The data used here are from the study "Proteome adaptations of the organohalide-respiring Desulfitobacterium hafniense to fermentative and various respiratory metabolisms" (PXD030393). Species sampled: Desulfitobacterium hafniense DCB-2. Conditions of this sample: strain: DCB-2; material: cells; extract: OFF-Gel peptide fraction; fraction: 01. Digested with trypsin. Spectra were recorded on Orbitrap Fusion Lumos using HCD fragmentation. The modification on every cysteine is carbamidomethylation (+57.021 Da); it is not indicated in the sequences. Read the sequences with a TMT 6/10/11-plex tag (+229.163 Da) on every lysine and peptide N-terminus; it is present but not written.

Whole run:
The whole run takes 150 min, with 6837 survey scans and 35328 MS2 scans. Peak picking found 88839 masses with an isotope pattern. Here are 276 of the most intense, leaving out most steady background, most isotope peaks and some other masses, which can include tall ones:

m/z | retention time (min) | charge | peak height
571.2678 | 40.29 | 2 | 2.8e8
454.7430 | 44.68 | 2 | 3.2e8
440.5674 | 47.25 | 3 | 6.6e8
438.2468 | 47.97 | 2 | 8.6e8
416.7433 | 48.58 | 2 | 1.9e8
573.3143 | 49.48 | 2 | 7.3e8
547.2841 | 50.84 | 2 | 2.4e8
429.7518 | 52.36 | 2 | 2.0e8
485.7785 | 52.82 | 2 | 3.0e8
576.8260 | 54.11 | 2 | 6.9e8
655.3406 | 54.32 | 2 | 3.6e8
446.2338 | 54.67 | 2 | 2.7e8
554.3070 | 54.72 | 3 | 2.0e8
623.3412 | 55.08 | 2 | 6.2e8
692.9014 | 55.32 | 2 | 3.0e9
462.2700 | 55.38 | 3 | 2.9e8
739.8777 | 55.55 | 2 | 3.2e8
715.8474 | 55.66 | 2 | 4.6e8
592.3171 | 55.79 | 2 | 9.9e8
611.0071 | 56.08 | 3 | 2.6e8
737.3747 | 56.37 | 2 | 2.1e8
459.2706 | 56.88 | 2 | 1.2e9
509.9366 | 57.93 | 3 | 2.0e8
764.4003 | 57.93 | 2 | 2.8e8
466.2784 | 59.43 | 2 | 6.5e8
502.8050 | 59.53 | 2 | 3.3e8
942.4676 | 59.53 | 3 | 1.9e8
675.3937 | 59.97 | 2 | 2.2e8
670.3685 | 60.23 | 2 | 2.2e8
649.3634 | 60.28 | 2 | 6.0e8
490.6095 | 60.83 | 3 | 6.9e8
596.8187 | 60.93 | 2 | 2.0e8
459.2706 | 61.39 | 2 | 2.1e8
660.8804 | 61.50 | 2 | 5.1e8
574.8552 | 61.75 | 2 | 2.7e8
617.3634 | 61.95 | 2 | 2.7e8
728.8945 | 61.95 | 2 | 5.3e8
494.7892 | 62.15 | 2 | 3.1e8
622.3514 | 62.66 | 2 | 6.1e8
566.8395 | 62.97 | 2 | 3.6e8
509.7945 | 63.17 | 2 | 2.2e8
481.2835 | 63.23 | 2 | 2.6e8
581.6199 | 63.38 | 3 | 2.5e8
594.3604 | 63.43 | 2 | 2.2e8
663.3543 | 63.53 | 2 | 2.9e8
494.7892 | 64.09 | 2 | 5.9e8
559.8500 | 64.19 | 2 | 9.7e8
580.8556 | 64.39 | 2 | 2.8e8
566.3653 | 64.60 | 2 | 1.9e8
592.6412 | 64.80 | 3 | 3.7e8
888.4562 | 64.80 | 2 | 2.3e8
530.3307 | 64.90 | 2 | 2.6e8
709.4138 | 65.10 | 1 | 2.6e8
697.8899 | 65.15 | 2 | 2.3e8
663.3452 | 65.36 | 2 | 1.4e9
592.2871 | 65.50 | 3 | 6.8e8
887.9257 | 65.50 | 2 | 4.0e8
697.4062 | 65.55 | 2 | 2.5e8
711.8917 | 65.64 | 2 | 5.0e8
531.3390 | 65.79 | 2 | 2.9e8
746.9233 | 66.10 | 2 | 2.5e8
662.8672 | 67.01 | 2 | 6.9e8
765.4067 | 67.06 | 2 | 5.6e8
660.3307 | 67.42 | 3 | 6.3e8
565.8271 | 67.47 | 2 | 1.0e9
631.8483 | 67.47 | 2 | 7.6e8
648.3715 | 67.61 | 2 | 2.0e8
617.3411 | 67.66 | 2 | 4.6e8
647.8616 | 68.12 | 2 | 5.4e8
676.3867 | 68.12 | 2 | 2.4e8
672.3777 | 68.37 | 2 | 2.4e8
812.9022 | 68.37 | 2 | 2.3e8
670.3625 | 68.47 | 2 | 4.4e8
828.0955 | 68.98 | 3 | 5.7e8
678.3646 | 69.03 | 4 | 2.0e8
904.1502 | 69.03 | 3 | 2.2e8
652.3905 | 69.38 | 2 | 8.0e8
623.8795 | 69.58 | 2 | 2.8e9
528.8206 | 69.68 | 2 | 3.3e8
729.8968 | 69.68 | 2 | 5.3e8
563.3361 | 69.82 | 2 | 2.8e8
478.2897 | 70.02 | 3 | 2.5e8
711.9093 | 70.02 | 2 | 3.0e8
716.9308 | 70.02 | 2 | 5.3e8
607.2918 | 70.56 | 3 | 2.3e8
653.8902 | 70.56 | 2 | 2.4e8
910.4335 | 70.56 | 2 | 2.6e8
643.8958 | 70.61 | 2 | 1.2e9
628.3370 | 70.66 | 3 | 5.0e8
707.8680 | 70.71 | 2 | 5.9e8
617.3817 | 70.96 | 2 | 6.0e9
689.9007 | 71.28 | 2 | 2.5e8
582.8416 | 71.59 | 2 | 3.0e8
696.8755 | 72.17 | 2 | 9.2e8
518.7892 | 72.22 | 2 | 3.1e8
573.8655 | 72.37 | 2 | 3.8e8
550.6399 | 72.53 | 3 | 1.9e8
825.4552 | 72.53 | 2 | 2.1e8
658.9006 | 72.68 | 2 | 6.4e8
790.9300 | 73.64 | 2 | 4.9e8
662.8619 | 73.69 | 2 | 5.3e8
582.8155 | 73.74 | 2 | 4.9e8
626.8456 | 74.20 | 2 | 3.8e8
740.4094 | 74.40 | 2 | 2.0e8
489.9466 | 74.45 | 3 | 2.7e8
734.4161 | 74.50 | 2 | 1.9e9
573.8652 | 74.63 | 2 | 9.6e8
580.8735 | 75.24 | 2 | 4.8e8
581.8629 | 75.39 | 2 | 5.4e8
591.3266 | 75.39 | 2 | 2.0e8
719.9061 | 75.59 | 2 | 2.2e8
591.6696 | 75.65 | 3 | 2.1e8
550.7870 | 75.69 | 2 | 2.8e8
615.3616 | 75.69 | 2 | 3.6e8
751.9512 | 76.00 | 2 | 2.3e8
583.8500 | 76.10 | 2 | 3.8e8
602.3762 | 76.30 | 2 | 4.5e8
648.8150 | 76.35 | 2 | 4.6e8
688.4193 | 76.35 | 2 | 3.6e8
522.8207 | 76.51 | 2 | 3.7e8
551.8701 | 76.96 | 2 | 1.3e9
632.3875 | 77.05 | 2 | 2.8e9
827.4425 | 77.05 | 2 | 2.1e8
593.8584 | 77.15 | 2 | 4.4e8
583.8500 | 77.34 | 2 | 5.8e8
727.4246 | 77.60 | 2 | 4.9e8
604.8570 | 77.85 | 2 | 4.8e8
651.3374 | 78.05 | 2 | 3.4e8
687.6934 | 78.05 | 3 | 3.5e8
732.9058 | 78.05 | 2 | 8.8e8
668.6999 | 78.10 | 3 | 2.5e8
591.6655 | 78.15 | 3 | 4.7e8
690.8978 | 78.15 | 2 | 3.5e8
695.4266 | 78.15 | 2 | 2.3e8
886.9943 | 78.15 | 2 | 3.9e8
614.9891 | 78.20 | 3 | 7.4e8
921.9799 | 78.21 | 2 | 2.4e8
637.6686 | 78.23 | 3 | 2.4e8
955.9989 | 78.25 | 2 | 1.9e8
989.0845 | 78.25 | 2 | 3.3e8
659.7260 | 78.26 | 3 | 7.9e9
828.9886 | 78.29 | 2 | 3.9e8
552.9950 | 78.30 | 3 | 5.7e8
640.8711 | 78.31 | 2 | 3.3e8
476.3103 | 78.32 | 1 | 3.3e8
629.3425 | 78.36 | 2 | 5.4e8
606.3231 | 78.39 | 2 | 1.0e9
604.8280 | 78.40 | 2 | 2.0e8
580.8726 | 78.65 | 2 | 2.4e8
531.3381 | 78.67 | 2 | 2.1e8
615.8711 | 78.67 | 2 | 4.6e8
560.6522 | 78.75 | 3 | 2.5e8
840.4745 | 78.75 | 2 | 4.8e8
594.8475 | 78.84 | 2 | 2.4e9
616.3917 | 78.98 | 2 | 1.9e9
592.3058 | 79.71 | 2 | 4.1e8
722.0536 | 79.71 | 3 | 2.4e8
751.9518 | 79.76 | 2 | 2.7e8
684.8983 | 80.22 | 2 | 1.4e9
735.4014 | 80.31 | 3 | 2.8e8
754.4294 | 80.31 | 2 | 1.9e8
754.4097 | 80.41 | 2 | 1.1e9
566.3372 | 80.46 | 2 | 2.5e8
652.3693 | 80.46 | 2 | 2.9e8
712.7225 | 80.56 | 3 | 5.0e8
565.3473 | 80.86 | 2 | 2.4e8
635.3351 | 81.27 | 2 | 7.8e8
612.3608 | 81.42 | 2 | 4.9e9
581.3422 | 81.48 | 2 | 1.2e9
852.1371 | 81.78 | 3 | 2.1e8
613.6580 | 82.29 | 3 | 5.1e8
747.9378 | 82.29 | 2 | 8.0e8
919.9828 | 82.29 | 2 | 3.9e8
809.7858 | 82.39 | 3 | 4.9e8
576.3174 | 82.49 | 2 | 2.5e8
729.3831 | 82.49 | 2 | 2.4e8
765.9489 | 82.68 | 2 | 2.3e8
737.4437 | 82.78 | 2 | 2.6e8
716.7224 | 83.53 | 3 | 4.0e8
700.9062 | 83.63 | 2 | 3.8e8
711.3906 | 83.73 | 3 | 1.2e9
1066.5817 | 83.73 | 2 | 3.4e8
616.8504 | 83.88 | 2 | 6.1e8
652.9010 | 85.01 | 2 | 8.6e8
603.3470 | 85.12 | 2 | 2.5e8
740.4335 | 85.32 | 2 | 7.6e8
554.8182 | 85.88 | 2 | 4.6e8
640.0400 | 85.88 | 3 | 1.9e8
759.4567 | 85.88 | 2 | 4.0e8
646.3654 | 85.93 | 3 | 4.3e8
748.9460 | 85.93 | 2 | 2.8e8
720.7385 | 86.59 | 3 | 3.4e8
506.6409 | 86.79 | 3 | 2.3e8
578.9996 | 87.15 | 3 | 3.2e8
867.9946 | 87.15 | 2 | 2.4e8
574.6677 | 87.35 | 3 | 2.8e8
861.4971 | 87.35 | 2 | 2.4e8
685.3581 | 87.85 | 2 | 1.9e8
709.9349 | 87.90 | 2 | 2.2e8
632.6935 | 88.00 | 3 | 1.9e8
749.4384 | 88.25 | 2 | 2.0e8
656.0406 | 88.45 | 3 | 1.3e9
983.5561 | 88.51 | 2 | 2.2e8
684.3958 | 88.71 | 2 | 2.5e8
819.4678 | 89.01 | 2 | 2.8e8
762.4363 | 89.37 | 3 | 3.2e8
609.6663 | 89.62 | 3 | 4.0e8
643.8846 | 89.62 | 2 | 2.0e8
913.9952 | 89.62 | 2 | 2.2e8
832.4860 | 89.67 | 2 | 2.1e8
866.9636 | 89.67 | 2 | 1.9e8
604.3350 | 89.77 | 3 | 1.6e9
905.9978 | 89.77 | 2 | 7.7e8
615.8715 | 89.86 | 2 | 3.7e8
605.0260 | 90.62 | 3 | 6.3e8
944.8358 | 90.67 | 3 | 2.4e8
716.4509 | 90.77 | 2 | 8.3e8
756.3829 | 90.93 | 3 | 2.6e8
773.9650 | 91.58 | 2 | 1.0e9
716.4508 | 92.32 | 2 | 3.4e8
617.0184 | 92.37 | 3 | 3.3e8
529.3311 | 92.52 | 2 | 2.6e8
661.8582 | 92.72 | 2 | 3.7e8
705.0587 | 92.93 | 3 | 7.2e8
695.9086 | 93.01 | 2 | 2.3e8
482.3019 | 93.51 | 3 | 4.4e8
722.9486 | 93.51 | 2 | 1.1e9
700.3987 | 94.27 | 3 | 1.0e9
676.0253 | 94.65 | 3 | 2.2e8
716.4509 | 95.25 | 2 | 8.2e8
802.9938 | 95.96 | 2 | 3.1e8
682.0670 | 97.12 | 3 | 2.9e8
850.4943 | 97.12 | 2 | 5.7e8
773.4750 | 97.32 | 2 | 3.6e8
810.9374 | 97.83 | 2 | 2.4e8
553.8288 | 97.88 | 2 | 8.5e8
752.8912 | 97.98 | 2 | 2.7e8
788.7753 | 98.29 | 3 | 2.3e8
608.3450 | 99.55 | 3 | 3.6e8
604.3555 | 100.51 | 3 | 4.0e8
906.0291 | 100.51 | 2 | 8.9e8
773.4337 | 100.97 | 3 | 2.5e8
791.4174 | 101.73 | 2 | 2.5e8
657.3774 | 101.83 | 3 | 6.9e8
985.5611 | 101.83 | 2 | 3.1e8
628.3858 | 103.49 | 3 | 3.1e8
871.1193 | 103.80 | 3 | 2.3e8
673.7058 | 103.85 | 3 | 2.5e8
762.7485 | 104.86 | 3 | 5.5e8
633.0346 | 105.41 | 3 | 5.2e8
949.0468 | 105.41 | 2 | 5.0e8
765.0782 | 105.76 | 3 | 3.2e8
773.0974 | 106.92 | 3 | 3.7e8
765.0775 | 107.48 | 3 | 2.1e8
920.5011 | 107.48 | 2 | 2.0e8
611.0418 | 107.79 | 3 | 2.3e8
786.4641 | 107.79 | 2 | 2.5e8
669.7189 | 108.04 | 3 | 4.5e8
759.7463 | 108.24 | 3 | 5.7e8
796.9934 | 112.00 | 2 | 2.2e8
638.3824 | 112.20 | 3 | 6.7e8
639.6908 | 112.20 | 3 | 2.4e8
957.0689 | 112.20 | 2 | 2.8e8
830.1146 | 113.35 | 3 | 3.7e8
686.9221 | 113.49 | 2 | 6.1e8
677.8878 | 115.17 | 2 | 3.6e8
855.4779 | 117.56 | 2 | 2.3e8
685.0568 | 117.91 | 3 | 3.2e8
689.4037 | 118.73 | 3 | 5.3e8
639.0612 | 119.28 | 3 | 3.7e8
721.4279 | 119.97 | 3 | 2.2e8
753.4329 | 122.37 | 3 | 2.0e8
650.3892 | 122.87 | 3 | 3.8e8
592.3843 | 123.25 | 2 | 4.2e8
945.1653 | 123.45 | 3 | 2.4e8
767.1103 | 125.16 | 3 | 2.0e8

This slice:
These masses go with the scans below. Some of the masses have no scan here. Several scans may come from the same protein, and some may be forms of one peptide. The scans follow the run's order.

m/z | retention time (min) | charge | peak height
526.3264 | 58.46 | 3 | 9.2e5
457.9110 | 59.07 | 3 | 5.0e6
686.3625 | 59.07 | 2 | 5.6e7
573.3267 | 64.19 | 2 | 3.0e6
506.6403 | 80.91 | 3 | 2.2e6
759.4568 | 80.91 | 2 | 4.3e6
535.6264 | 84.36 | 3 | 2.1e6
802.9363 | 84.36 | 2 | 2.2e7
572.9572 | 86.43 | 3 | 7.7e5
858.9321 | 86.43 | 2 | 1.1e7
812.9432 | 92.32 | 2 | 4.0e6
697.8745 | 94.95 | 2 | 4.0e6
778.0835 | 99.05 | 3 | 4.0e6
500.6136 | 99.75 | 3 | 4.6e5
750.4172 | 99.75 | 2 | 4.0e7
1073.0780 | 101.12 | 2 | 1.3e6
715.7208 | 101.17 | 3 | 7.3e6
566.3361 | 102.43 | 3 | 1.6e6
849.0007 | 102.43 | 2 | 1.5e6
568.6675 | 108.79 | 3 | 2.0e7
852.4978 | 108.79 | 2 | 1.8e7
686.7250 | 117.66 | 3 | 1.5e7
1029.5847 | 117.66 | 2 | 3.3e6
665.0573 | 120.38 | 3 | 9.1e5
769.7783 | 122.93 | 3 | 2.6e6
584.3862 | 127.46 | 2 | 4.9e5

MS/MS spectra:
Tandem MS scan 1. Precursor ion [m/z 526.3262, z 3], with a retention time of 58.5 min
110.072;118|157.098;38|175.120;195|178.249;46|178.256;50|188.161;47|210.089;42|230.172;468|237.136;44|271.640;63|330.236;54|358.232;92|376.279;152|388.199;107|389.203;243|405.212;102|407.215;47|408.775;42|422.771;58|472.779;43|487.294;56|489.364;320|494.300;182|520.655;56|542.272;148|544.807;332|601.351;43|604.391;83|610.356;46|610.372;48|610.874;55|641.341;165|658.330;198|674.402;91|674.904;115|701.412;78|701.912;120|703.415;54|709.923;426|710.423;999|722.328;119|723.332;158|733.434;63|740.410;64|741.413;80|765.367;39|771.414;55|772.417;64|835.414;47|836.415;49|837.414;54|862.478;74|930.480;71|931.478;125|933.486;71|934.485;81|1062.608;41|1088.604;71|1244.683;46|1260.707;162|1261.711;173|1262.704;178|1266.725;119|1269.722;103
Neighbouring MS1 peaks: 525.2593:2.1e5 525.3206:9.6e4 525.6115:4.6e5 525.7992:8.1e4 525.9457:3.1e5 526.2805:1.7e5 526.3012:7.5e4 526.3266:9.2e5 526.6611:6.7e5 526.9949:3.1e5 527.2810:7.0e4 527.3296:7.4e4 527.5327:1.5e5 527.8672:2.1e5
Interpreted peaks:
376.279,y1
489.364,y2
604.391,y3
733.434,y4
862.478,y5
610.372,y6(2+)
358.232,b1
422.771,b3(2+)
487.294,b4(2+)
1088.604,b5
544.807,b5(2+)
601.351,b6(2+)
330.236,a1
520.655,precursor-NH3(3+)
230.172,cleaved tag
610.874,y6(2+) iso1
Proposed sequence: QKEEDLK [secure]

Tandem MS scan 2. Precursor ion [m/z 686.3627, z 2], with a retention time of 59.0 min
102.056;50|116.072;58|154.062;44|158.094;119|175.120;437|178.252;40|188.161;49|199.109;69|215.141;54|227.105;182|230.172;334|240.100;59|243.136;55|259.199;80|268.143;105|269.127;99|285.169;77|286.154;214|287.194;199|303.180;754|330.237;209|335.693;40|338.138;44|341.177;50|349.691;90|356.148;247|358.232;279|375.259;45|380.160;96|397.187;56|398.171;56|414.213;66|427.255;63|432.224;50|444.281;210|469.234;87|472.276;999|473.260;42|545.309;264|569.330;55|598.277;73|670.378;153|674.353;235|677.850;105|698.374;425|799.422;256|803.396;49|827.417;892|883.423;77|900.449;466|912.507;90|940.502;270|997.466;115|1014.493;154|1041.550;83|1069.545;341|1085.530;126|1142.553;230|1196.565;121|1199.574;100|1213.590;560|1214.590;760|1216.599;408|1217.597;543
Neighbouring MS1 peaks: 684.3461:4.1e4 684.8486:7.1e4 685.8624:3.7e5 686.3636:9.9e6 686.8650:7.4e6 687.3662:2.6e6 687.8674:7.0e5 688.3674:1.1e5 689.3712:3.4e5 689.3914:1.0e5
Interpreted peaks:
175.120,y1
303.180,y2
432.224,y3
545.309,y4
674.353,y5
803.396,y6
900.449,y7
1014.493,y8
1085.530,y9
287.194,b1
358.232,b2
472.276,b3
569.330,b4
698.374,b5
827.417,b6
940.502,b7
1069.545,b8
158.094,y1-NH3
285.169,y2-H2O
286.154,y2-NH3
414.213,y3-H2O
883.423,y7-NH3
997.466,y8-NH3
259.199,a1
330.237,a2
444.281,a3
670.378,a5
799.422,a6
912.507,a7
1041.550,a8
677.850,precursor-NH3(2+)
199.109,int. PE-CO
215.141,int. EL-CO
227.105,int. PE
243.136,int. EL
338.138,int. PEE-H2O
356.148,int. PEE
469.234,int. PEEL
598.277,int. PEELE
102.056,E immonium
230.172,cleaved tag
Proposed sequence: GANPEELEQR [secure]

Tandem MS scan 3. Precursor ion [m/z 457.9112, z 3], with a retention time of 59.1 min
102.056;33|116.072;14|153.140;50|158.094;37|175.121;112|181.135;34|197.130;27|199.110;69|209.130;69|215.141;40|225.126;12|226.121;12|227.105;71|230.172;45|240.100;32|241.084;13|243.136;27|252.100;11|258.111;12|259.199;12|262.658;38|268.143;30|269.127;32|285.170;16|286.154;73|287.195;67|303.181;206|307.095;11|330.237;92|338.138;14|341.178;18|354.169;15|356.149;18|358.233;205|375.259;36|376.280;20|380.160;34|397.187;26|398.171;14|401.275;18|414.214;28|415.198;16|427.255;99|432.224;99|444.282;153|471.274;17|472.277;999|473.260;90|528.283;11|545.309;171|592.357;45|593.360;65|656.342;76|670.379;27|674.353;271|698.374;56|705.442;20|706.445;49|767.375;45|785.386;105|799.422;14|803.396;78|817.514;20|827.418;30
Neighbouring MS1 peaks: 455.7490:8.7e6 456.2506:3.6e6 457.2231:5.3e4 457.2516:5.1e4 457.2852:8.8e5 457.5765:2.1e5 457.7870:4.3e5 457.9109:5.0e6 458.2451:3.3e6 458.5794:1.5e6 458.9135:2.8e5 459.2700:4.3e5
The same neutral mass as scan 2, at another charge and at about the same time. Recurring here: scan 2's b5, b6, y1, y2, y3, y4, y5 and y6.
Interpreted peaks:
175.121,y1
303.181,y2
432.224,y3
545.309,y4
674.353,y5
803.396,y6
287.195,b1
358.233,b2
472.277,b3
698.374,b5
827.418,b6
158.094,y1-NH3
285.170,y2-H2O
286.154,y2-NH3
414.214,y3-H2O
415.198,y3-NH3
528.283,y4-NH3
656.342,y5-H2O
785.386,y6-H2O
259.199,a1
330.237,a2
444.282,a3
670.379,a5
799.422,a6
199.110,int. PE-CO
215.141,int. EL-CO
225.126,int. EL-H2O
227.105,int. PE
240.100,int. EQ-H2O
243.136,int. EL
258.111,int. EQ
338.138,int. PEE-H2O
356.149,int. PEE
102.056,E immonium
230.172,cleaved tag
Proposed sequence: GANPEELEQR [secure]

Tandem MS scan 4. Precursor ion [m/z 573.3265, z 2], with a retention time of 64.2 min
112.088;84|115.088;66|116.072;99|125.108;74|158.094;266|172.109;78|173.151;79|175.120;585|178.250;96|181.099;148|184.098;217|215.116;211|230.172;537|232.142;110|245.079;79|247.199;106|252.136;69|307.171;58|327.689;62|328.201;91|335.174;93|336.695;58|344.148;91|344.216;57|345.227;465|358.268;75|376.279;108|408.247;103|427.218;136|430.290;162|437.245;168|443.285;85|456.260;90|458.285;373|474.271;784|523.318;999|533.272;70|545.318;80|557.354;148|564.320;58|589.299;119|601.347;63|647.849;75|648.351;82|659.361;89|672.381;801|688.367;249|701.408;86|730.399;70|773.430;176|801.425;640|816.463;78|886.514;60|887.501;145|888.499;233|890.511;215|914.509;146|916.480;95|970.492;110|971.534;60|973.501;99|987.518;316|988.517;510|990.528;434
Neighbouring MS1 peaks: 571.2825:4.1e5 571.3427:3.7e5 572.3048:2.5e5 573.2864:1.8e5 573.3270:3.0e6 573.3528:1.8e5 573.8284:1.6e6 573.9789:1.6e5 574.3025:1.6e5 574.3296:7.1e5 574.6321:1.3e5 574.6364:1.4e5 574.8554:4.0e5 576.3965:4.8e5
Interpreted peaks:
175.120,y1
345.227,y3
474.271,y4
589.299,y5
688.367,y6
458.285,b2
557.354,b3
672.381,b4
801.425,b5
971.534,b7
158.094,y1-NH3
328.201,y3-NH3
456.260,y4-H2O
430.290,a2
773.430,a5
564.320,precursor-H2O(2+)
344.148,int. VDE
112.088,R-NH3 immonium
230.172,cleaved tag
Proposed sequence: DLVDEAVR [secure]

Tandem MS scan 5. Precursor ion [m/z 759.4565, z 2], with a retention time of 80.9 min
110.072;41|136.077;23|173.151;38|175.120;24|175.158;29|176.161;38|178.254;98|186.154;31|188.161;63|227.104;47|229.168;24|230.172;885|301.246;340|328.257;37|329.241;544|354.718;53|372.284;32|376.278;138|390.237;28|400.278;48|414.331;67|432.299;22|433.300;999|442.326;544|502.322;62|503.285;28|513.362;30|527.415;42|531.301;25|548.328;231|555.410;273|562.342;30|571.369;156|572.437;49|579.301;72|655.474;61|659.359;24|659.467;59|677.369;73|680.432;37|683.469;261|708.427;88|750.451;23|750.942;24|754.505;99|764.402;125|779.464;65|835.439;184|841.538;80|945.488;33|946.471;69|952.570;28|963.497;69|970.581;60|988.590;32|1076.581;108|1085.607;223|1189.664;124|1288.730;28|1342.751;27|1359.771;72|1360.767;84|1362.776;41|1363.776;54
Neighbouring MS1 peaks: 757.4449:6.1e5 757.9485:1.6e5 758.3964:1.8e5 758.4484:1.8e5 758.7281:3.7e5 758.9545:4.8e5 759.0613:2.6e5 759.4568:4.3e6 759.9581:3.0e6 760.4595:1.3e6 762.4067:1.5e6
Interpreted peaks:
376.278,y1
433.300,y2
548.328,y3
677.369,y4
764.402,y5
835.439,y6
963.497,y7
1076.581,y8
1189.664,y9
329.241,b1
442.326,b2
555.410,b3
683.469,b4
754.505,b5
841.538,b6
970.581,b7
1085.607,b8
531.301,y3-NH3
659.359,y4-H2O
945.488,y7-H2O
946.471,y7-NH3
952.570,b7-H2O
301.246,a1
414.331,a2
527.415,a3
655.474,a4
750.451,precursor-H2O(2+)
750.942,precursor-NH3(2+)
230.172,cleaved tag
Proposed sequence: VLLQASEN[+0.9840]GK [secure]

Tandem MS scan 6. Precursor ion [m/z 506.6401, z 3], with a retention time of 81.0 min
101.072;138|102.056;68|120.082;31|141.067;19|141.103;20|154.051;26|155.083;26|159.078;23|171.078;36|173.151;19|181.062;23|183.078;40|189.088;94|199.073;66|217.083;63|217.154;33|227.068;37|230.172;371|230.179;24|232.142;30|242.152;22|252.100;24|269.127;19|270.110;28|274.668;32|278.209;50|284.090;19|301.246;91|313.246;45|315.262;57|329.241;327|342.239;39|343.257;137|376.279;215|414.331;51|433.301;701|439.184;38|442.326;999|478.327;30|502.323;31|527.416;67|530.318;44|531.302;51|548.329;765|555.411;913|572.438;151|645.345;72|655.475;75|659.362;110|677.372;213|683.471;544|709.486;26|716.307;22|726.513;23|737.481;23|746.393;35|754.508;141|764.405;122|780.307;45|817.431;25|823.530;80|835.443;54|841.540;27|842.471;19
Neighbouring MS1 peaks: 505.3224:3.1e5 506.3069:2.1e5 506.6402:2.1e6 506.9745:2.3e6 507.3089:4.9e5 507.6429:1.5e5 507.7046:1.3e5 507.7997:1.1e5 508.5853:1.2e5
The same neutral mass as scan 5, at another charge and at about the same time. Recurring here: that scan's b5, b6, y1, y2, y3, y4, y5 and y6.
Interpreted peaks:
376.279,y1
433.301,y2
217.154,y2(2+)
548.329,y3
274.668,y3(2+)
677.372,y4
764.405,y5
835.443,y6
329.241,b1
442.326,b2
555.411,b3
683.471,b4
754.508,b5
841.540,b6
530.318,y3-H2O
531.302,y3-NH3
659.362,y4-H2O
746.393,y5-H2O
817.431,y6-H2O
737.481,b5-NH3
823.530,b6-H2O
301.246,a1
414.331,a2
527.416,a3
655.475,a4
726.513,a5
141.067,int. AS-H2O
159.078,int. AS
189.088,int. SE-CO
199.073,int. SE-H2O
217.083,int. SE
242.152,int. LQ
101.072,Q immonium
102.056,E immonium
230.172,cleaved tag
Proposed sequence: VLLQASEN[+0.9840]GK [secure]

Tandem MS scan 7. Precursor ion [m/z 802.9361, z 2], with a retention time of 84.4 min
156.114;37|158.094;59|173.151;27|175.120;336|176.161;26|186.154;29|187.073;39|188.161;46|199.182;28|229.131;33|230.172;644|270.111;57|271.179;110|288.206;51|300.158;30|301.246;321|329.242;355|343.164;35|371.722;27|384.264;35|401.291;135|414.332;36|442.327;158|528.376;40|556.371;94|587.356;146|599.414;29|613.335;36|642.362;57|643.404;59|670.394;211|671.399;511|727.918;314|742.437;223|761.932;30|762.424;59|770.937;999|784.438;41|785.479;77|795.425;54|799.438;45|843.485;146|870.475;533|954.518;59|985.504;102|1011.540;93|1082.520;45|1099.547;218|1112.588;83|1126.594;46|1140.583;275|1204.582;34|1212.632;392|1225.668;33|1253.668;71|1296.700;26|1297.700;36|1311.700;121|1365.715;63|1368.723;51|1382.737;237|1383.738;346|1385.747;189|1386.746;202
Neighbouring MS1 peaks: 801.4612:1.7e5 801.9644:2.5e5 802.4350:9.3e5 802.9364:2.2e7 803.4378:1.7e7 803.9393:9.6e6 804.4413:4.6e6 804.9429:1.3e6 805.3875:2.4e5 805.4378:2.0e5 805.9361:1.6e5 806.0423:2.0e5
Interpreted peaks:
175.120,y1
288.206,y2
401.291,y3
587.356,y5
329.242,b1
442.327,b2
556.371,b3
671.399,b4
742.437,b5
1204.582,b9
158.094,y1-NH3
271.179,y2-NH3
384.264,y3-NH3
670.394,y6-CH4SO
799.438,y7-CH4SO
870.475,y8-CH4SO
985.504,y9-CH4SO
1099.547,y10-CH4SO
1212.632,y11-CH4SO
954.518,b7-CH4SO
1011.540,b8-CH4SO
1140.583,b9-CH4SO
1253.668,b10-CH4SO
301.246,a1
414.332,a2
528.376,a3
643.404,a4
770.937,precursor-CH4SO(2+)
300.158,int. GEI
343.164,int. LND
230.172,cleaved tag
Proposed sequence: VLNDAEM[+15.9949]GEILR [secure]

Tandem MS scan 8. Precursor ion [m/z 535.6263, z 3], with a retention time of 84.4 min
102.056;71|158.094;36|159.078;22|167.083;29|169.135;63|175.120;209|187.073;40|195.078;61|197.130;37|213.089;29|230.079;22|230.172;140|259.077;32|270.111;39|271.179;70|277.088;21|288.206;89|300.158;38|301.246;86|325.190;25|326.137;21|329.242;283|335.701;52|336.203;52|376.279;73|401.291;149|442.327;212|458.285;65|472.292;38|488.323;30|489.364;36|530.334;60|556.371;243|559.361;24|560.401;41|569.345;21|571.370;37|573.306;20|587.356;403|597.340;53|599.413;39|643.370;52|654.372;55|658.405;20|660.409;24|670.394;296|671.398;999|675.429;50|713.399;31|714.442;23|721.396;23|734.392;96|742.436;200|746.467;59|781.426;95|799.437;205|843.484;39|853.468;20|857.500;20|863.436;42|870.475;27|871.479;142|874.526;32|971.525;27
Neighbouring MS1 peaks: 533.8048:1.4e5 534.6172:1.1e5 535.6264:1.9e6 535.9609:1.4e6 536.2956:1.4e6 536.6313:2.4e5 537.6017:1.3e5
The same neutral mass as scan 7, at another charge and at about the same time. The peaks in common include that scan's b2, b3, b4, b5, y1, y2, y3 and y5.
Interpreted peaks:
175.120,y1
288.206,y2
401.291,y3
530.334,y4
587.356,y5
734.392,y6
863.436,y7
329.242,b1
442.327,b2
556.371,b3
671.398,b4
742.436,b5
871.479,b6
158.094,y1-NH3
271.179,y2-NH3
569.345,y5-H2O
670.394,y6-CH4SO
799.437,y7-CH4SO
870.475,y8-CH4SO
654.372,b4-NH3
853.468,b6-H2O
301.246,a1
714.442,a5
843.484,a6
159.078,int. DA-CO
187.073,int. DA
230.079,int. ND
259.077,int. EM[+15.9949]-H2O
277.088,int. EM[+15.9949]
300.158,int. GEI
102.056,E immonium
230.172,cleaved tag
Proposed sequence: VLNDAEM[+15.9949]GEILR [secure]

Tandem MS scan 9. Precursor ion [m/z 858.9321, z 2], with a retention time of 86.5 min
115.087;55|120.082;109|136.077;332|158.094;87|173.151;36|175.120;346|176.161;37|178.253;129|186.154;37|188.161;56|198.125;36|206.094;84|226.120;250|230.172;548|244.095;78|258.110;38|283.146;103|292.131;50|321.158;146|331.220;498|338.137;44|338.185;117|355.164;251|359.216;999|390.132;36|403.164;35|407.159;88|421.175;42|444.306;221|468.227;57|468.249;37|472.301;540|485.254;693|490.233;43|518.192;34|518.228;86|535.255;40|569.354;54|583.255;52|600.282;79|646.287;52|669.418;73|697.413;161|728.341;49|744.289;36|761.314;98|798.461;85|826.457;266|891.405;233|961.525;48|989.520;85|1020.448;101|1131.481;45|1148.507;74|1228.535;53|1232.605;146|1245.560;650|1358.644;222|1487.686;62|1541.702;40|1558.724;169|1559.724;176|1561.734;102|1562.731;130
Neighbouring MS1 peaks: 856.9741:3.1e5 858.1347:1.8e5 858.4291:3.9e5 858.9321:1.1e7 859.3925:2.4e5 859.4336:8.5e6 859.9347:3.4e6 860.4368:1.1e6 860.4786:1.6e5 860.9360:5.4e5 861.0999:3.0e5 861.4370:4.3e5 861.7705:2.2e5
Interpreted peaks:
175.120,y1
338.185,y2
485.254,y3
600.282,y4
728.341,y5
891.405,y6
1020.448,y7
1148.507,y8
1245.560,y9
1358.644,y10
359.216,b1
472.301,b2
569.354,b3
697.413,b4
826.457,b5
989.520,b6
1232.605,b8
158.094,y1-NH3
321.158,y2-NH3
468.227,y3-NH3
583.255,y4-NH3
1131.481,y8-NH3
1228.535,y9-NH3
331.220,a1
444.306,a2
669.418,a4
798.461,a5
961.525,a6
198.125,int. PQ-CO
226.120,int. PQ
244.095,int. QD
258.110,int. QE
292.131,int. YQ
355.164,int. PQE
403.164,int. QEY-H2O
407.159,int. YQD
421.175,int. QEY
468.249,int. LPQE
518.228,int. PQEY
646.287,int. PQEYQ
761.314,int. PQEYQD
120.082,F immonium
136.077,Y immonium
230.172,cleaved tag
Proposed sequence: ELPQEYQDFYR [secure]

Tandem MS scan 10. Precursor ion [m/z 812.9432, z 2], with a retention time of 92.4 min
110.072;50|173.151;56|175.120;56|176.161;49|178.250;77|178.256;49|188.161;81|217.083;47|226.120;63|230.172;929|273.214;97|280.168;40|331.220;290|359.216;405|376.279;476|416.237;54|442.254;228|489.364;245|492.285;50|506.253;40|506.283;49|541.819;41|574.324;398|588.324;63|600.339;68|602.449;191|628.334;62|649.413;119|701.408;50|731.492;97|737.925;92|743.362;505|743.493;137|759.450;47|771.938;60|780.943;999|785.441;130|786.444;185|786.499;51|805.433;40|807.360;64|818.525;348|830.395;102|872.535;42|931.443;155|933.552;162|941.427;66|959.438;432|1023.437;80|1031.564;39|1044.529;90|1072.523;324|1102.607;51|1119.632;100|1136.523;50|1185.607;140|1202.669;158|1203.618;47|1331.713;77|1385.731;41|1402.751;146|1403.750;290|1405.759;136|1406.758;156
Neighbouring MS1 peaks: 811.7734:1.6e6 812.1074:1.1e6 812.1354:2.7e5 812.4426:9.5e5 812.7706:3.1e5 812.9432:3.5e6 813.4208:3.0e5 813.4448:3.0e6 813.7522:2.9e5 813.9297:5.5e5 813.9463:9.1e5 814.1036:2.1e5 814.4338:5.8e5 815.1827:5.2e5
Interpreted peaks:
376.279,y1
489.364,y2
602.449,y3
731.492,y4
818.525,y5
933.552,y6
1119.632,y7
359.216,b1
506.253,b2
807.360,b4
1023.437,b6
1136.523,b7
1102.607,y7-NH3
1202.669,y8-CH4SO
442.254,b2-CH4SO
628.334,b3-CH4SO
743.362,b4-CH4SO
830.395,b5-CH4SO
959.438,b6-CH4SO
1072.523,b7-CH4SO
1185.607,b8-CH4SO
331.220,a1
780.943,precursor-CH4SO(2+)
230.172,cleaved tag
Proposed sequence: EM[+15.9949]WDSELLK [secure]

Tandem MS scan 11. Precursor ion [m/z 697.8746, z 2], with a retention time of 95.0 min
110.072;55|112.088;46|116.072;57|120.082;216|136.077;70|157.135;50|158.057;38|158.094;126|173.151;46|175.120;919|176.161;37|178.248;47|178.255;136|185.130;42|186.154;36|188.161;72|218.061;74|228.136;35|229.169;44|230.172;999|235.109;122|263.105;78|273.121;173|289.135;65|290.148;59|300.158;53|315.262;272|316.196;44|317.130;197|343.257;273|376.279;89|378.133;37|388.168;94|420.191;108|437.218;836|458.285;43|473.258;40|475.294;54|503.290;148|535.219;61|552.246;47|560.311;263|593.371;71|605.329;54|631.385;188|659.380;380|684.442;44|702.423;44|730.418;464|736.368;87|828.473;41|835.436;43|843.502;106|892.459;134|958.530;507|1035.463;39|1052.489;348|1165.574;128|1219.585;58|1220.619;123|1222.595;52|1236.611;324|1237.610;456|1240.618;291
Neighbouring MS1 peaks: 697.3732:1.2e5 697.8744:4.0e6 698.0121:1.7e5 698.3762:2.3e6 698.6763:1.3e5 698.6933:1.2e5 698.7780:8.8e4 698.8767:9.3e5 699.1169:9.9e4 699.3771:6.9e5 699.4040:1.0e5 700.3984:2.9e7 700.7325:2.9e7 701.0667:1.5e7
Interpreted peaks:
175.120,y1
290.148,y2
437.218,y3
552.246,y4
736.368,y6
835.436,y7
892.459,y8
1052.489,y9
343.257,b1
503.290,b2
560.311,b3
659.380,b4
730.418,b5
843.502,b6
958.530,b7
1220.619,b9
158.094,y1-NH3
273.121,y2-NH3
420.191,y3-NH3
535.219,y4-NH3
1035.463,y9-NH3
315.262,a1
475.294,a2
631.385,a4
702.423,a5
157.135,int. AL-CO
185.130,int. AL
218.061,int. CG
228.136,int. GVA
235.109,int. DF-CO
263.105,int. DF
300.158,int. ALD
317.130,int. CGV
378.133,int. DFD
388.168,int. CGVA
112.088,R-NH3 immonium
120.082,F immonium
230.172,cleaved tag
Proposed sequence: ICGVALDFDR [secure]

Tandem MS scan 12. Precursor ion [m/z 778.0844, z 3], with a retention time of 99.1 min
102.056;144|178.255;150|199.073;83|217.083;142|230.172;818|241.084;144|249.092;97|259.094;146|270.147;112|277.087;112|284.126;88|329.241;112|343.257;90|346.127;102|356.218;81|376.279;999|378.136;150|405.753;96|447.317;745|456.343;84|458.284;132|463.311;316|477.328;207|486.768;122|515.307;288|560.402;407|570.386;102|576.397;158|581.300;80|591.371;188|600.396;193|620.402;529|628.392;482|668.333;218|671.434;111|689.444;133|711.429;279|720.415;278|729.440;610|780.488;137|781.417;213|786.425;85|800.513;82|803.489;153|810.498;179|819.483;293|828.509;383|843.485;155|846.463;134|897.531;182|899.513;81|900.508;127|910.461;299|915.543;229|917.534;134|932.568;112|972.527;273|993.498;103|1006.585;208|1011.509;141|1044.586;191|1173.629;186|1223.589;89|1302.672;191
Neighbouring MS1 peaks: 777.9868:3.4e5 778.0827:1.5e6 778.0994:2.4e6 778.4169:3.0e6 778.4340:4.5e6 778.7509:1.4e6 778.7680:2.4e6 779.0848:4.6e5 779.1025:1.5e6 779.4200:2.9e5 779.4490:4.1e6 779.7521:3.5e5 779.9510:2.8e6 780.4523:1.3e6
Interpreted peaks:
376.279,y1
463.311,y2
591.371,y3
720.415,y4
819.483,y5
932.568,y6
581.300,b3
668.333,b4
781.417,b5
910.461,b6
1011.509,b7
915.543,y6-NH3
846.463,b6-CH4SO
993.498,b7-H2O
1223.589,b9-CH4SO
356.218,int. ELI
378.136,int. ETM[+15.9949]
102.056,E immonium
230.172,cleaved tag
Proposed sequence: GFM[+15.9949]SLETM[+15.9949]ELIVEQSK [secure]

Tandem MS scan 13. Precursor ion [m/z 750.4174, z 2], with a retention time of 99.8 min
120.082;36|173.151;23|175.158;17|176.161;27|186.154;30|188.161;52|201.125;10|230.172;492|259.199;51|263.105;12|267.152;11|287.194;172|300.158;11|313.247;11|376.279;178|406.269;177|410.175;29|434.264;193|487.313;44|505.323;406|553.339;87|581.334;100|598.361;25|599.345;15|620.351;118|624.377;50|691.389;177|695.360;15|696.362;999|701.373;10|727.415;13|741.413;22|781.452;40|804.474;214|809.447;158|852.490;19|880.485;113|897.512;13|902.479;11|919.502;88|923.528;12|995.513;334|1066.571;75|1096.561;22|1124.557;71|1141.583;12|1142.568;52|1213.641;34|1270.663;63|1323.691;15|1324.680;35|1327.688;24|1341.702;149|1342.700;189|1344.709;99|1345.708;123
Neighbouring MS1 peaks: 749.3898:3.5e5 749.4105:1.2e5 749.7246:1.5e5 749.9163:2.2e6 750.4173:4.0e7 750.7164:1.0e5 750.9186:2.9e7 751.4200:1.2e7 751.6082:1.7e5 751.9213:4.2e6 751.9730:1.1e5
Interpreted peaks:
376.279,y1
505.323,y2
620.351,y3
691.389,y4
804.474,y5
919.502,y6
1066.571,y7
1213.641,y8
287.194,b1
434.264,b2
581.334,b3
696.362,b4
809.447,b5
880.485,b6
995.513,b7
1124.557,b8
487.313,y2-H2O
902.479,y6-NH3
259.199,a1
406.269,a2
553.339,a3
781.452,a5
852.490,a6
1096.561,a8
741.413,precursor-H2O(2+)
263.105,int. FD
300.158,int. DIA
410.175,int. FFD
120.082,F immonium
230.172,cleaved tag
Proposed sequence: GFFDIADEK [secure]

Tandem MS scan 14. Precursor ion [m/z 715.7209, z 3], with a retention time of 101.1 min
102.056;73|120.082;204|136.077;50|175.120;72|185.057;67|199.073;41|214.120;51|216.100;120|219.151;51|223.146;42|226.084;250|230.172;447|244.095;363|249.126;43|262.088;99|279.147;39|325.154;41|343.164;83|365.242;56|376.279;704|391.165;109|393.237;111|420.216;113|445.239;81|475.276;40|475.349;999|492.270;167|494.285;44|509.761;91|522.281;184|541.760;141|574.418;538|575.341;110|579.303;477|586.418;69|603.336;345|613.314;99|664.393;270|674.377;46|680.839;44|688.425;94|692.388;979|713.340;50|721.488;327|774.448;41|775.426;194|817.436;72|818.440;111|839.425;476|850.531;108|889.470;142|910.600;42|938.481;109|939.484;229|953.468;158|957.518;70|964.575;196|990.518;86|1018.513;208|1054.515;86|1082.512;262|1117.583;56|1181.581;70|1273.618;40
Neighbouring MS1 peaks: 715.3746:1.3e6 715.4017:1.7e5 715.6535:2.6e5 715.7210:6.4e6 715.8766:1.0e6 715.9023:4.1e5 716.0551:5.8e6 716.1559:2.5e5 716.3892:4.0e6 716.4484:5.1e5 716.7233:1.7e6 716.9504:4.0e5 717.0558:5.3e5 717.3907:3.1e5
Interpreted peaks:
376.279,y1
475.349,y2
574.418,y3
721.488,y4
850.531,y5
964.575,y6
393.237,b1
522.281,b2
579.303,b3
692.388,b4
839.425,b5
953.468,b6
1082.512,b7
1181.581,b8
674.377,b4-H2O
775.426,b5-CH4SO
889.470,b6-CH4SO
1018.513,b7-CH4SO
1117.583,b8-CH4SO
365.242,a1
494.285,a2
664.393,a4
1054.515,a7
214.120,int. VN
216.100,int. NE-CO
226.084,int. NE-H2O
244.095,int. NE
262.088,int. M[+15.9949]N
325.154,int. NEV-H2O
343.164,int. NEV
391.165,int. NEF
102.056,E immonium
120.082,F immonium
136.077,Y immonium
230.172,cleaved tag
Proposed sequence: YEGLM[+15.9949]NEVNEFVVK [secure]

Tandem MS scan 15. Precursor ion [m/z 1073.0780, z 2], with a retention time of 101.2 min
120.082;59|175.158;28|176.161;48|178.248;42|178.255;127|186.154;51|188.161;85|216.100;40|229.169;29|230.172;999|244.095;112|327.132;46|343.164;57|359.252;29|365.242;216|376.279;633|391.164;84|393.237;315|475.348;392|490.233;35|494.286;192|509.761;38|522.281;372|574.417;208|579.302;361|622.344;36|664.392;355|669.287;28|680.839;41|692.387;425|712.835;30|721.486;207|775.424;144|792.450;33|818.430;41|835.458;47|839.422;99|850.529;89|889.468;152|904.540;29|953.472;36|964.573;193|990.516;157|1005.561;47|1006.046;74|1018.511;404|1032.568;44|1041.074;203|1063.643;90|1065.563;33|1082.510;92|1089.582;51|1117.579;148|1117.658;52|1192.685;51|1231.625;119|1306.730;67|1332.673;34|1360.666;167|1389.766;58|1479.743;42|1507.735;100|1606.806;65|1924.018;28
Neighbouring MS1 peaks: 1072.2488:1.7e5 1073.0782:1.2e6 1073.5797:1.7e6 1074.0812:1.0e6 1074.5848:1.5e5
Same neutral mass as scan 14, in a different charge state and at about the same time. Recurring here: scan 14's b6, b7, y1, y2, y3, y4, y5 and y6.
Interpreted peaks:
376.279,y1
475.348,y2
574.417,y3
721.486,y4
850.529,y5
964.573,y6
1063.643,y7
1192.685,y8
1306.730,y9
393.237,b1
522.281,b2
579.302,b3
692.387,b4
839.422,b5
953.472,b6
1082.510,b7
359.252,y1-NH3
1389.766,y10-CH4SO
775.424,b5-CH4SO
889.468,b6-CH4SO
1018.511,b7-CH4SO
1117.579,b8-CH4SO
1231.625,b9-CH4SO
1360.666,b10-CH4SO
1507.735,b11-CH4SO
1606.806,b12-CH4SO
365.242,a1
494.286,a2
664.392,a4
1041.074,precursor-CH4SO(2+)
216.100,int. NE-CO
244.095,int. NE
343.164,int. NEV
391.164,int. NEF
490.233,int. VNEF
120.082,F immonium
230.172,cleaved tag
Proposed sequence: YEGLM[+15.9949]NEVNEFVVK [secure]

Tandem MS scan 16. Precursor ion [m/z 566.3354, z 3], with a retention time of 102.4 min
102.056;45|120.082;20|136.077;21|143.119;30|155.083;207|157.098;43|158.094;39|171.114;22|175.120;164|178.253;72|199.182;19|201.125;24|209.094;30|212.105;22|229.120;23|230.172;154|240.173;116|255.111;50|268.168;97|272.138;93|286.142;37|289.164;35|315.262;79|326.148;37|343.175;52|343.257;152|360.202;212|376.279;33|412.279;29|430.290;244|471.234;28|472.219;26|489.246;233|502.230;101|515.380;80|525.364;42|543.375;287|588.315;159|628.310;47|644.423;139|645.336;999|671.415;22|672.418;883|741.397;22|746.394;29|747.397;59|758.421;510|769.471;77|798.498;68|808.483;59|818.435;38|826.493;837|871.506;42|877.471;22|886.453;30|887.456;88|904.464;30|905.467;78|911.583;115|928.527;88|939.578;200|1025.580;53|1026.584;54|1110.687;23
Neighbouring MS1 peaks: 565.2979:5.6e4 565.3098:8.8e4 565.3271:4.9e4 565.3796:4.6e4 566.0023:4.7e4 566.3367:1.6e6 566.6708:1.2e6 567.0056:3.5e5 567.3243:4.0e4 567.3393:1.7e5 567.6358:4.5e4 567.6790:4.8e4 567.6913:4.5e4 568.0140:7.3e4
Interpreted peaks:
175.120,y1
289.164,y2
360.202,y3
489.246,y4
588.315,y5
645.336,y6
758.421,y7
871.506,y8
928.527,y9
1025.580,y10
343.257,b1
430.290,b2
543.375,b3
672.418,b4
769.471,b5
826.493,b6
939.578,b7
158.094,y1-NH3
272.138,y2-NH3
343.175,y3-NH3
471.234,y4-H2O
472.219,y4-NH3
628.310,y6-NH3
741.397,y7-NH3
412.279,b2-H2O
525.364,b3-H2O
808.483,b6-H2O
315.262,a1
515.380,a3
644.423,a4
798.498,a6
911.583,a7
143.119,int. GI-CO
155.083,int. PG
157.098,int. GV
171.114,int. GI
201.125,int. SL
229.120,int. VE
268.168,int. PGI
286.142,int. GVE
102.056,E immonium
230.172,cleaved tag
1026.584,y10 iso1
Proposed sequence: ISLEPGILGVEANR [secure]

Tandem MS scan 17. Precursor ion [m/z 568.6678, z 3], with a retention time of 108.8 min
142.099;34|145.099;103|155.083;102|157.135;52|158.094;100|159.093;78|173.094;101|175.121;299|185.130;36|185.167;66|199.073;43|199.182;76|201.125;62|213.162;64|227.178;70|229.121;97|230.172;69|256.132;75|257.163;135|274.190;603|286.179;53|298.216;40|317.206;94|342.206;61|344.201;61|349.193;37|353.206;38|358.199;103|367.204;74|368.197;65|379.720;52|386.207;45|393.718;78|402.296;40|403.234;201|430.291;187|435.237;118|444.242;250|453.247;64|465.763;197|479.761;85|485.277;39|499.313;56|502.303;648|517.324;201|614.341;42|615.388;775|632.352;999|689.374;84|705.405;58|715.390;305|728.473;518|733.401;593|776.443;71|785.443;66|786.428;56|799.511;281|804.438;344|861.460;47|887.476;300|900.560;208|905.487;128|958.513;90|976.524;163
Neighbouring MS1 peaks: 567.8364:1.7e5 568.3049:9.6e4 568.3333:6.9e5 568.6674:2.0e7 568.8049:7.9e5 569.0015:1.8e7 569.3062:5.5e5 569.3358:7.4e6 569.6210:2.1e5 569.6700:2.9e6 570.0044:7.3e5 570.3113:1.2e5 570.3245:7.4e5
Interpreted peaks:
175.121,y1
274.190,y2
403.234,y3
502.303,y4
615.388,y5
728.473,y6
799.511,y7
900.560,y8
317.206,b1
430.291,b2
517.324,b3
632.352,b4
733.401,b5
804.438,b6
905.487,b7
976.524,b8
158.094,y1-NH3
257.163,y2-NH3
386.207,y3-NH3
485.277,y4-NH3
499.313,b3-H2O
614.341,b4-H2O
715.390,b5-H2O
786.428,b6-H2O
887.476,b7-H2O
958.513,b8-H2O
402.296,a2
705.405,a5
776.443,a6
145.099,int. TA-CO
155.083,int. TA-H2O
157.135,int. AL-CO
173.094,int. TA
185.130,int. AL
185.167,int. LV-CO
199.182,int. LL-CO
201.125,int. LS
213.162,int. LV
227.178,int. LL
229.121,int. VE
286.179,int. TAL
298.216,int. ALL
342.206,int. LVE
230.172,cleaved tag
Proposed sequence: SLSDTATALLVEVR [secure]

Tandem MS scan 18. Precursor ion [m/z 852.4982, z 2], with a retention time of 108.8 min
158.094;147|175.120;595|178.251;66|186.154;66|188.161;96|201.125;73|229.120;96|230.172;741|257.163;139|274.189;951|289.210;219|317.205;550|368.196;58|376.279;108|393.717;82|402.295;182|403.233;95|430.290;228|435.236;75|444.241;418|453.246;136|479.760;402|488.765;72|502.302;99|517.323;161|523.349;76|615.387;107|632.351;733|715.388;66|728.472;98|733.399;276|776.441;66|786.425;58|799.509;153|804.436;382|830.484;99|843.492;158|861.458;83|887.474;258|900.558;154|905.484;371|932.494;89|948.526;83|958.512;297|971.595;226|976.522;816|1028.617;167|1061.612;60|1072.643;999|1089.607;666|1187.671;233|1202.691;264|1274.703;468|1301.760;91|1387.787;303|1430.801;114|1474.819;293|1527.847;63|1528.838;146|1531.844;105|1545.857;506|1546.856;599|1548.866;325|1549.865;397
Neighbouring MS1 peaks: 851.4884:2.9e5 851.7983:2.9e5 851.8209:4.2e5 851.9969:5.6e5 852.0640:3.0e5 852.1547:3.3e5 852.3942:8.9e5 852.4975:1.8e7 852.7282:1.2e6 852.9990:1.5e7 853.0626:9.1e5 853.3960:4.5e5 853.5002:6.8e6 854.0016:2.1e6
The same neutral mass as scan 17, at another charge and at about the same time. Shared peaks include that scan's y1, y2, y3, y4, y5, y6, y7 and y8.
Interpreted peaks:
175.120,y1
274.189,y2
403.233,y3
502.302,y4
615.387,y5
728.472,y6
799.509,y7
900.558,y8
971.595,y9
1072.643,y10
1187.671,y11
1274.703,y12
1387.787,y13
317.205,b1
430.290,b2
517.323,b3
632.351,b4
733.399,b5
804.436,b6
905.484,b7
976.522,b8
1089.607,b9
1202.691,b10
1301.760,b11
1430.801,b12
158.094,y1-NH3
257.163,y2-NH3
715.388,b5-H2O
786.425,b6-H2O
887.474,b7-H2O
958.512,b8-H2O
289.210,a1
402.295,a2
776.441,a6
948.526,a8
1061.612,a9
843.492,precursor-H2O(2+)
201.125,int. LS
229.120,int. VE
230.172,cleaved tag
Proposed sequence: SLSDTATALLVEVR [secure]

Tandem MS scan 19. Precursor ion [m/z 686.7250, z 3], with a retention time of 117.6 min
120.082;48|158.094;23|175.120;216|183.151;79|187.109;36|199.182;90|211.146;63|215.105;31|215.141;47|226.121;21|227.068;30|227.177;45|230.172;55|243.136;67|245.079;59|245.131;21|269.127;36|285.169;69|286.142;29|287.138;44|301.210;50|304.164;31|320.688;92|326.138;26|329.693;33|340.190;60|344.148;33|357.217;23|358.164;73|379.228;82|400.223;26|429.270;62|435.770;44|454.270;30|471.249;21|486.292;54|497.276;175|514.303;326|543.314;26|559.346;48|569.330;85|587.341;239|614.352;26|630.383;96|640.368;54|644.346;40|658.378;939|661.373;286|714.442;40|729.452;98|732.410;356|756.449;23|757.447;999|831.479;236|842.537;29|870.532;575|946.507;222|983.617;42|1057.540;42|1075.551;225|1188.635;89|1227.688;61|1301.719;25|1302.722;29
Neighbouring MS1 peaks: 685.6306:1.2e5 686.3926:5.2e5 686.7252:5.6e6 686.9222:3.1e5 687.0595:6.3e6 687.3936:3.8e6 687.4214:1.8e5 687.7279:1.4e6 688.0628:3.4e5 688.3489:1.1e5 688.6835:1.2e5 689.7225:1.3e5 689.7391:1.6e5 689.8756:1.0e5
Interpreted peaks:
175.120,y1
304.164,y2
514.303,y4
661.373,y5
732.410,y6
831.479,y7
946.507,y8
1075.551,y9
1188.635,y10
1301.719,y11
301.210,b1
429.270,b2
486.292,b3
587.341,b4
658.378,b5
757.447,b6
870.532,b7
983.617,b8
1227.688,b10
158.094,y1-NH3
287.138,y2-NH3
400.223,y3-NH3
497.276,y4-NH3
644.346,y5-NH3
1057.540,y9-H2O
569.330,b4-H2O
640.368,b5-H2O
559.346,a4
630.383,a5
729.452,a6
842.537,a7
183.151,int. PL-CO
187.109,int. DV-CO
199.182,int. LI-CO
211.146,int. PL
215.105,int. DV
215.141,int. IE-CO
227.068,int. ED-H2O
227.177,int. LI
243.136,int. IE
245.079,int. ED
245.131,int. FP
286.142,int. DVA
326.138,int. EDV-H2O
340.190,int. PLE
344.148,int. EDV
358.164,int. IED
471.249,int. LIED
120.082,F immonium
230.172,cleaved tag
1302.722,y11 iso1
Proposed sequence: AQGTAVLIEDVAFPLER [secure]

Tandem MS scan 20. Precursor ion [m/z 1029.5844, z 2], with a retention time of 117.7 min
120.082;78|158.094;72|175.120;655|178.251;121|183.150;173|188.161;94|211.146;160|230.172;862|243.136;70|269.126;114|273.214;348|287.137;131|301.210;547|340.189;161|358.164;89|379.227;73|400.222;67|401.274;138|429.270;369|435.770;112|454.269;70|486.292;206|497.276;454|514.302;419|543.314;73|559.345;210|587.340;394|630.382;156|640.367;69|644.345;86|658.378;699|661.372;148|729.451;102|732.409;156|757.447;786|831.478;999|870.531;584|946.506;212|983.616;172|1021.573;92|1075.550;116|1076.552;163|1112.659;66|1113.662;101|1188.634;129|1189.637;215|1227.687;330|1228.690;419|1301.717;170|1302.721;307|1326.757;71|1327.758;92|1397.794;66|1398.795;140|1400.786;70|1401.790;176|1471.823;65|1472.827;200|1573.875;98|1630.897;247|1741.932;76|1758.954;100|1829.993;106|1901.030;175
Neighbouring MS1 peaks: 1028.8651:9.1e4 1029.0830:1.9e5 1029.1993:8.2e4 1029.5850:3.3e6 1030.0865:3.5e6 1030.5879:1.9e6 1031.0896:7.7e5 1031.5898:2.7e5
Same neutral mass as scan 19, at another charge and at about the same time. Shared peaks include scan 19's y4, y5, y6, y7, y8, y9, y10 and y11.
Interpreted peaks:
175.120,y1
514.302,y4
661.372,y5
732.409,y6
831.478,y7
946.506,y8
1075.550,y9
1188.634,y10
1301.717,y11
1400.786,y12
1471.823,y13
301.210,b1
429.270,b2
486.292,b3
587.340,b4
658.378,b5
757.447,b6
870.531,b7
983.616,b8
1112.659,b9
1227.687,b10
1326.757,b11
1397.794,b12
158.094,y1-NH3
287.137,y2-NH3
400.222,y3-NH3
497.276,y4-NH3
644.345,y5-NH3
640.367,b5-H2O
273.214,a1
401.274,a2
559.345,a4
630.382,a5
729.451,a6
183.150,int. PL-CO
211.146,int. PL
243.136,int. IE
340.189,int. PLE
358.164,int. IED
120.082,F immonium
230.172,cleaved tag
1228.690,b10 iso1
1327.758,b11 iso1
Proposed sequence: AQGTAVLIEDVAFPLER [secure]

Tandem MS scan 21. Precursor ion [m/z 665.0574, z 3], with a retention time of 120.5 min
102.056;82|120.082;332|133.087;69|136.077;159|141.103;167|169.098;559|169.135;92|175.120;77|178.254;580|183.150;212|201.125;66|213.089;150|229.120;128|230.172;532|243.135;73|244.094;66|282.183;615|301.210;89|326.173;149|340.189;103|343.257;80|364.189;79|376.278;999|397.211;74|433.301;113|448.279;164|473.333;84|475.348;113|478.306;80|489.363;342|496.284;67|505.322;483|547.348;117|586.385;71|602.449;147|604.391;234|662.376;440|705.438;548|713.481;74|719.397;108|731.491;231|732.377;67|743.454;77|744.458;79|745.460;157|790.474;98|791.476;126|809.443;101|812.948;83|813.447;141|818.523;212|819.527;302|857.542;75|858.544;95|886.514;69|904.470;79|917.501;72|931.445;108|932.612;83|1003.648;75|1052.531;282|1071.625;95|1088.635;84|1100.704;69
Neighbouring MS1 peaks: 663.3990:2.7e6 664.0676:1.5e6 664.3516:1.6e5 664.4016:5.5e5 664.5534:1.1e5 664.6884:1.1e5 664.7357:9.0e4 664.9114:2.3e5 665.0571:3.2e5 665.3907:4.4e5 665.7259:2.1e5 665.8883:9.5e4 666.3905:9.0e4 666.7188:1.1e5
Interpreted peaks:
376.278,y1
489.363,y2
602.449,y3
731.491,y4
301.210,b1
448.279,b2
547.348,b3
662.376,b4
809.443,b5
1052.531,b7
713.481,y4-H2O
326.173,int. DPI
340.189,int. PIE
102.056,E immonium
120.082,F immonium
230.172,cleaved tag
Proposed sequence: AFVDFQDPIEIIK [secure]

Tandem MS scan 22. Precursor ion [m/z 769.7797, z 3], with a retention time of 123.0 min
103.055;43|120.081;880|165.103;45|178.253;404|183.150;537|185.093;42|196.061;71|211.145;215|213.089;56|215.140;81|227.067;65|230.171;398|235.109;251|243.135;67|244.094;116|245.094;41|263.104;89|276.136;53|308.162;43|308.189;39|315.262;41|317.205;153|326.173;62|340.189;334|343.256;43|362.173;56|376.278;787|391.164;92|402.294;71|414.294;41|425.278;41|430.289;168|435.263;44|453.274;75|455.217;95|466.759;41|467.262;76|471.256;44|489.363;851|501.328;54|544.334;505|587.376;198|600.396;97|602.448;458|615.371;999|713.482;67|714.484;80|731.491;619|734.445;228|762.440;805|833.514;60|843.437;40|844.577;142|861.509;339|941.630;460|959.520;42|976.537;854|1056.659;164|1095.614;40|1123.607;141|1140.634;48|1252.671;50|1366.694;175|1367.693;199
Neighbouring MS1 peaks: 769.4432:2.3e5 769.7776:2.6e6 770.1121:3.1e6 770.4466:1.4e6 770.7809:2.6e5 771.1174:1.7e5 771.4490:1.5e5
Relative to scan 21, the neutral mass is about 314.17 Da heavier. The peaks in common include scan 21's y1, y2, y3 and y4. Shifted by that mass: scan 21's b1 to 615.371 (b4 here), b2 to 762.440 (b5 here), b3 to 861.509 (b6 here), b4 to 976.537 (b7 here), b5 to 1123.607 (b8 here).
Interpreted peaks:
376.278,y1
489.363,y2
602.448,y3
731.491,y4
844.577,y5
941.630,y6
1056.659,y7
317.205,b1
430.289,b2
544.334,b3
615.371,b4
762.440,b5
861.509,b6
976.537,b7
1123.607,b8
1366.694,b10
713.482,y4-H2O
402.294,a2
587.376,a4
734.445,a5
833.514,a6
1095.614,a8
183.150,int. PI-CO
185.093,int. DP-CO
211.145,int. PI
213.089,int. DP
215.140,int. IE-CO
235.109,int. DF-CO
243.135,int. IE
244.094,int. QD
263.104,int. DF
276.136,int. FQ
326.173,int. DPI
340.189,int. PIE
362.173,int. FVD
391.164,int. DFQ
453.274,int. PIEI
455.217,int. DPIE
120.081,F immonium
230.171,cleaved tag
1367.693,b10 iso1
Proposed sequence: SINAFVDFQDPIEIIK [secure]

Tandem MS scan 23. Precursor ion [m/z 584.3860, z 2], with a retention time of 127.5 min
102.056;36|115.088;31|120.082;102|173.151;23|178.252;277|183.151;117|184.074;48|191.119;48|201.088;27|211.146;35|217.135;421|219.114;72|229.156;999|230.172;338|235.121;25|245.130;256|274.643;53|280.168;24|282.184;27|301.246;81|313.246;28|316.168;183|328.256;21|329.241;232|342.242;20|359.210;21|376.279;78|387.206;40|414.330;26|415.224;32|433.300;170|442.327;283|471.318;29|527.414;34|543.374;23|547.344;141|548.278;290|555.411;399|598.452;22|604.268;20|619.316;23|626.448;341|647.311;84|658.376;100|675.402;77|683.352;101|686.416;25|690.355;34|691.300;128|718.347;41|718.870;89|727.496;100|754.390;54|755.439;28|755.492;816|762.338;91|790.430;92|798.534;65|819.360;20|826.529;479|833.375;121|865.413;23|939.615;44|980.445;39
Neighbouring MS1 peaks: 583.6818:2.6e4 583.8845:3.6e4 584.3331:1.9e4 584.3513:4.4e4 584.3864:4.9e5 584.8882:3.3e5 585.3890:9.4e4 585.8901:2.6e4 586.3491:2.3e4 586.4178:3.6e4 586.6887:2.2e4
Interpreted peaks:
229.156,y2
342.242,y3
329.241,b1
442.327,b2
555.411,b3
626.448,b4
755.492,b5
826.529,b6
939.615,b7
211.146,y2-H2O
301.246,a1
414.330,a2
527.414,a3
598.452,a4
727.496,a5
798.534,a6
201.088,int. AE
282.184,int. ALP
102.056,E immonium
230.172,cleaved tag
Proposed sequence: VLLAEALPL [secure]

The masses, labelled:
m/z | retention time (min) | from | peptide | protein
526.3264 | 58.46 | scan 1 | QKEEDLK | D-lactate dehydrogenase (cytochrome) (B8G1J4)
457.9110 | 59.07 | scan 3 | GANPEELEQR | D-lactate dehydrogenase (cytochrome) (B8G1J4)
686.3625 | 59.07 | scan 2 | GANPEELEQR | D-lactate dehydrogenase (cytochrome) (B8G1J4)
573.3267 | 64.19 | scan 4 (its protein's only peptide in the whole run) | DLVDEAVR | Transcriptional regulator, GntR family (B8G0S3) (rests on one peptide)
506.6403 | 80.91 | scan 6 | VLLQASEN[+0.9840]GK | D-lactate dehydrogenase (cytochrome) (B8G1J4)
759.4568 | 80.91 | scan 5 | VLLQASEN[+0.9840]GK | D-lactate dehydrogenase (cytochrome) (B8G1J4)
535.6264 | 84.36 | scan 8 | VLNDAEM[+15.9949]GEILR | D-lactate dehydrogenase (cytochrome) (B8G1J4)
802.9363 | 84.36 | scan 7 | VLNDAEM[+15.9949]GEILR | D-lactate dehydrogenase (cytochrome) (B8G1J4)
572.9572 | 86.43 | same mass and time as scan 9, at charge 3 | ELPQEYQDFYR | D-lactate dehydrogenase (cytochrome) (B8G1J4)
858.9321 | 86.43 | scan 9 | ELPQEYQDFYR | D-lactate dehydrogenase (cytochrome) (B8G1J4)
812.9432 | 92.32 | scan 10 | EM[+15.9949]WDSELLK | Radical SAM domain protein (B8FTT8)
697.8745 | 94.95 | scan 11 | ICGVALDFDR | Radical SAM domain protein (B8FTT8)
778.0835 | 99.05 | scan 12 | GFM[+15.9949]SLETM[+15.9949]ELIVEQSK | Radical SAM domain protein (B8FTT8)
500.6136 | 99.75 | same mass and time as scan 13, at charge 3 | GFFDIADEK | D-lactate dehydrogenase (cytochrome) (B8G1J4)
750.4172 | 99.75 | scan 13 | GFFDIADEK | D-lactate dehydrogenase (cytochrome) (B8G1J4)
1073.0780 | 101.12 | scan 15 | YEGLM[+15.9949]NEVNEFVVK | D-lactate dehydrogenase (cytochrome) (B8G1J4)
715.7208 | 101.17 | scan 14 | YEGLM[+15.9949]NEVNEFVVK | D-lactate dehydrogenase (cytochrome) (B8G1J4)
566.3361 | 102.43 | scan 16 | ISLEPGILGVEANR | D-lactate dehydrogenase (cytochrome) (B8G1J4)
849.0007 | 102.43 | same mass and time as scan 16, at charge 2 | ISLEPGILGVEANR | D-lactate dehydrogenase (cytochrome) (B8G1J4)
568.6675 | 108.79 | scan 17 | SLSDTATALLVEVR | D-lactate dehydrogenase (cytochrome) (B8G1J4)
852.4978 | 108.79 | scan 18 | SLSDTATALLVEVR | D-lactate dehydrogenase (cytochrome) (B8G1J4)
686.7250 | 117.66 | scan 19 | AQGTAVLIEDVAFPLER | D-lactate dehydrogenase (cytochrome) (B8G1J4)
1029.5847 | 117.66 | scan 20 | AQGTAVLIEDVAFPLER | D-lactate dehydrogenase (cytochrome) (B8G1J4)
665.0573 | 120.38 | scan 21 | AFVDFQDPIEIIK | D-lactate dehydrogenase (cytochrome) (B8G1J4)
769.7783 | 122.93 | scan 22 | SINAFVDFQDPIEIIK | D-lactate dehydrogenase (cytochrome) (B8G1J4)
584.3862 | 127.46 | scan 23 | VLLAEALPL | Radical SAM domain protein (B8FTT8)

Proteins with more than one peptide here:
- Scans 1, 2, 3, 5, 6, 7, 8, 9, 13, 14, 15, 16, 17, 18, 19, 20, 21 and 22: 12 peptides of D-lactate dehydrogenase (cytochrome) (Dhaf_3228, B8G1J4). These scans cover residues 25-42, 80-91, 138-151, 260-275, 353-376, 421-437, 485-498, 803-811 and 818-827 of its 978 residues.
- Scans 10, 11, 12 and 23: 4 peptides of Radical SAM domain protein (Dhaf_4172, B8FTT8). These scans cover residues 14-22, 61-76, 154-163 and 284-292 of its 338 residues.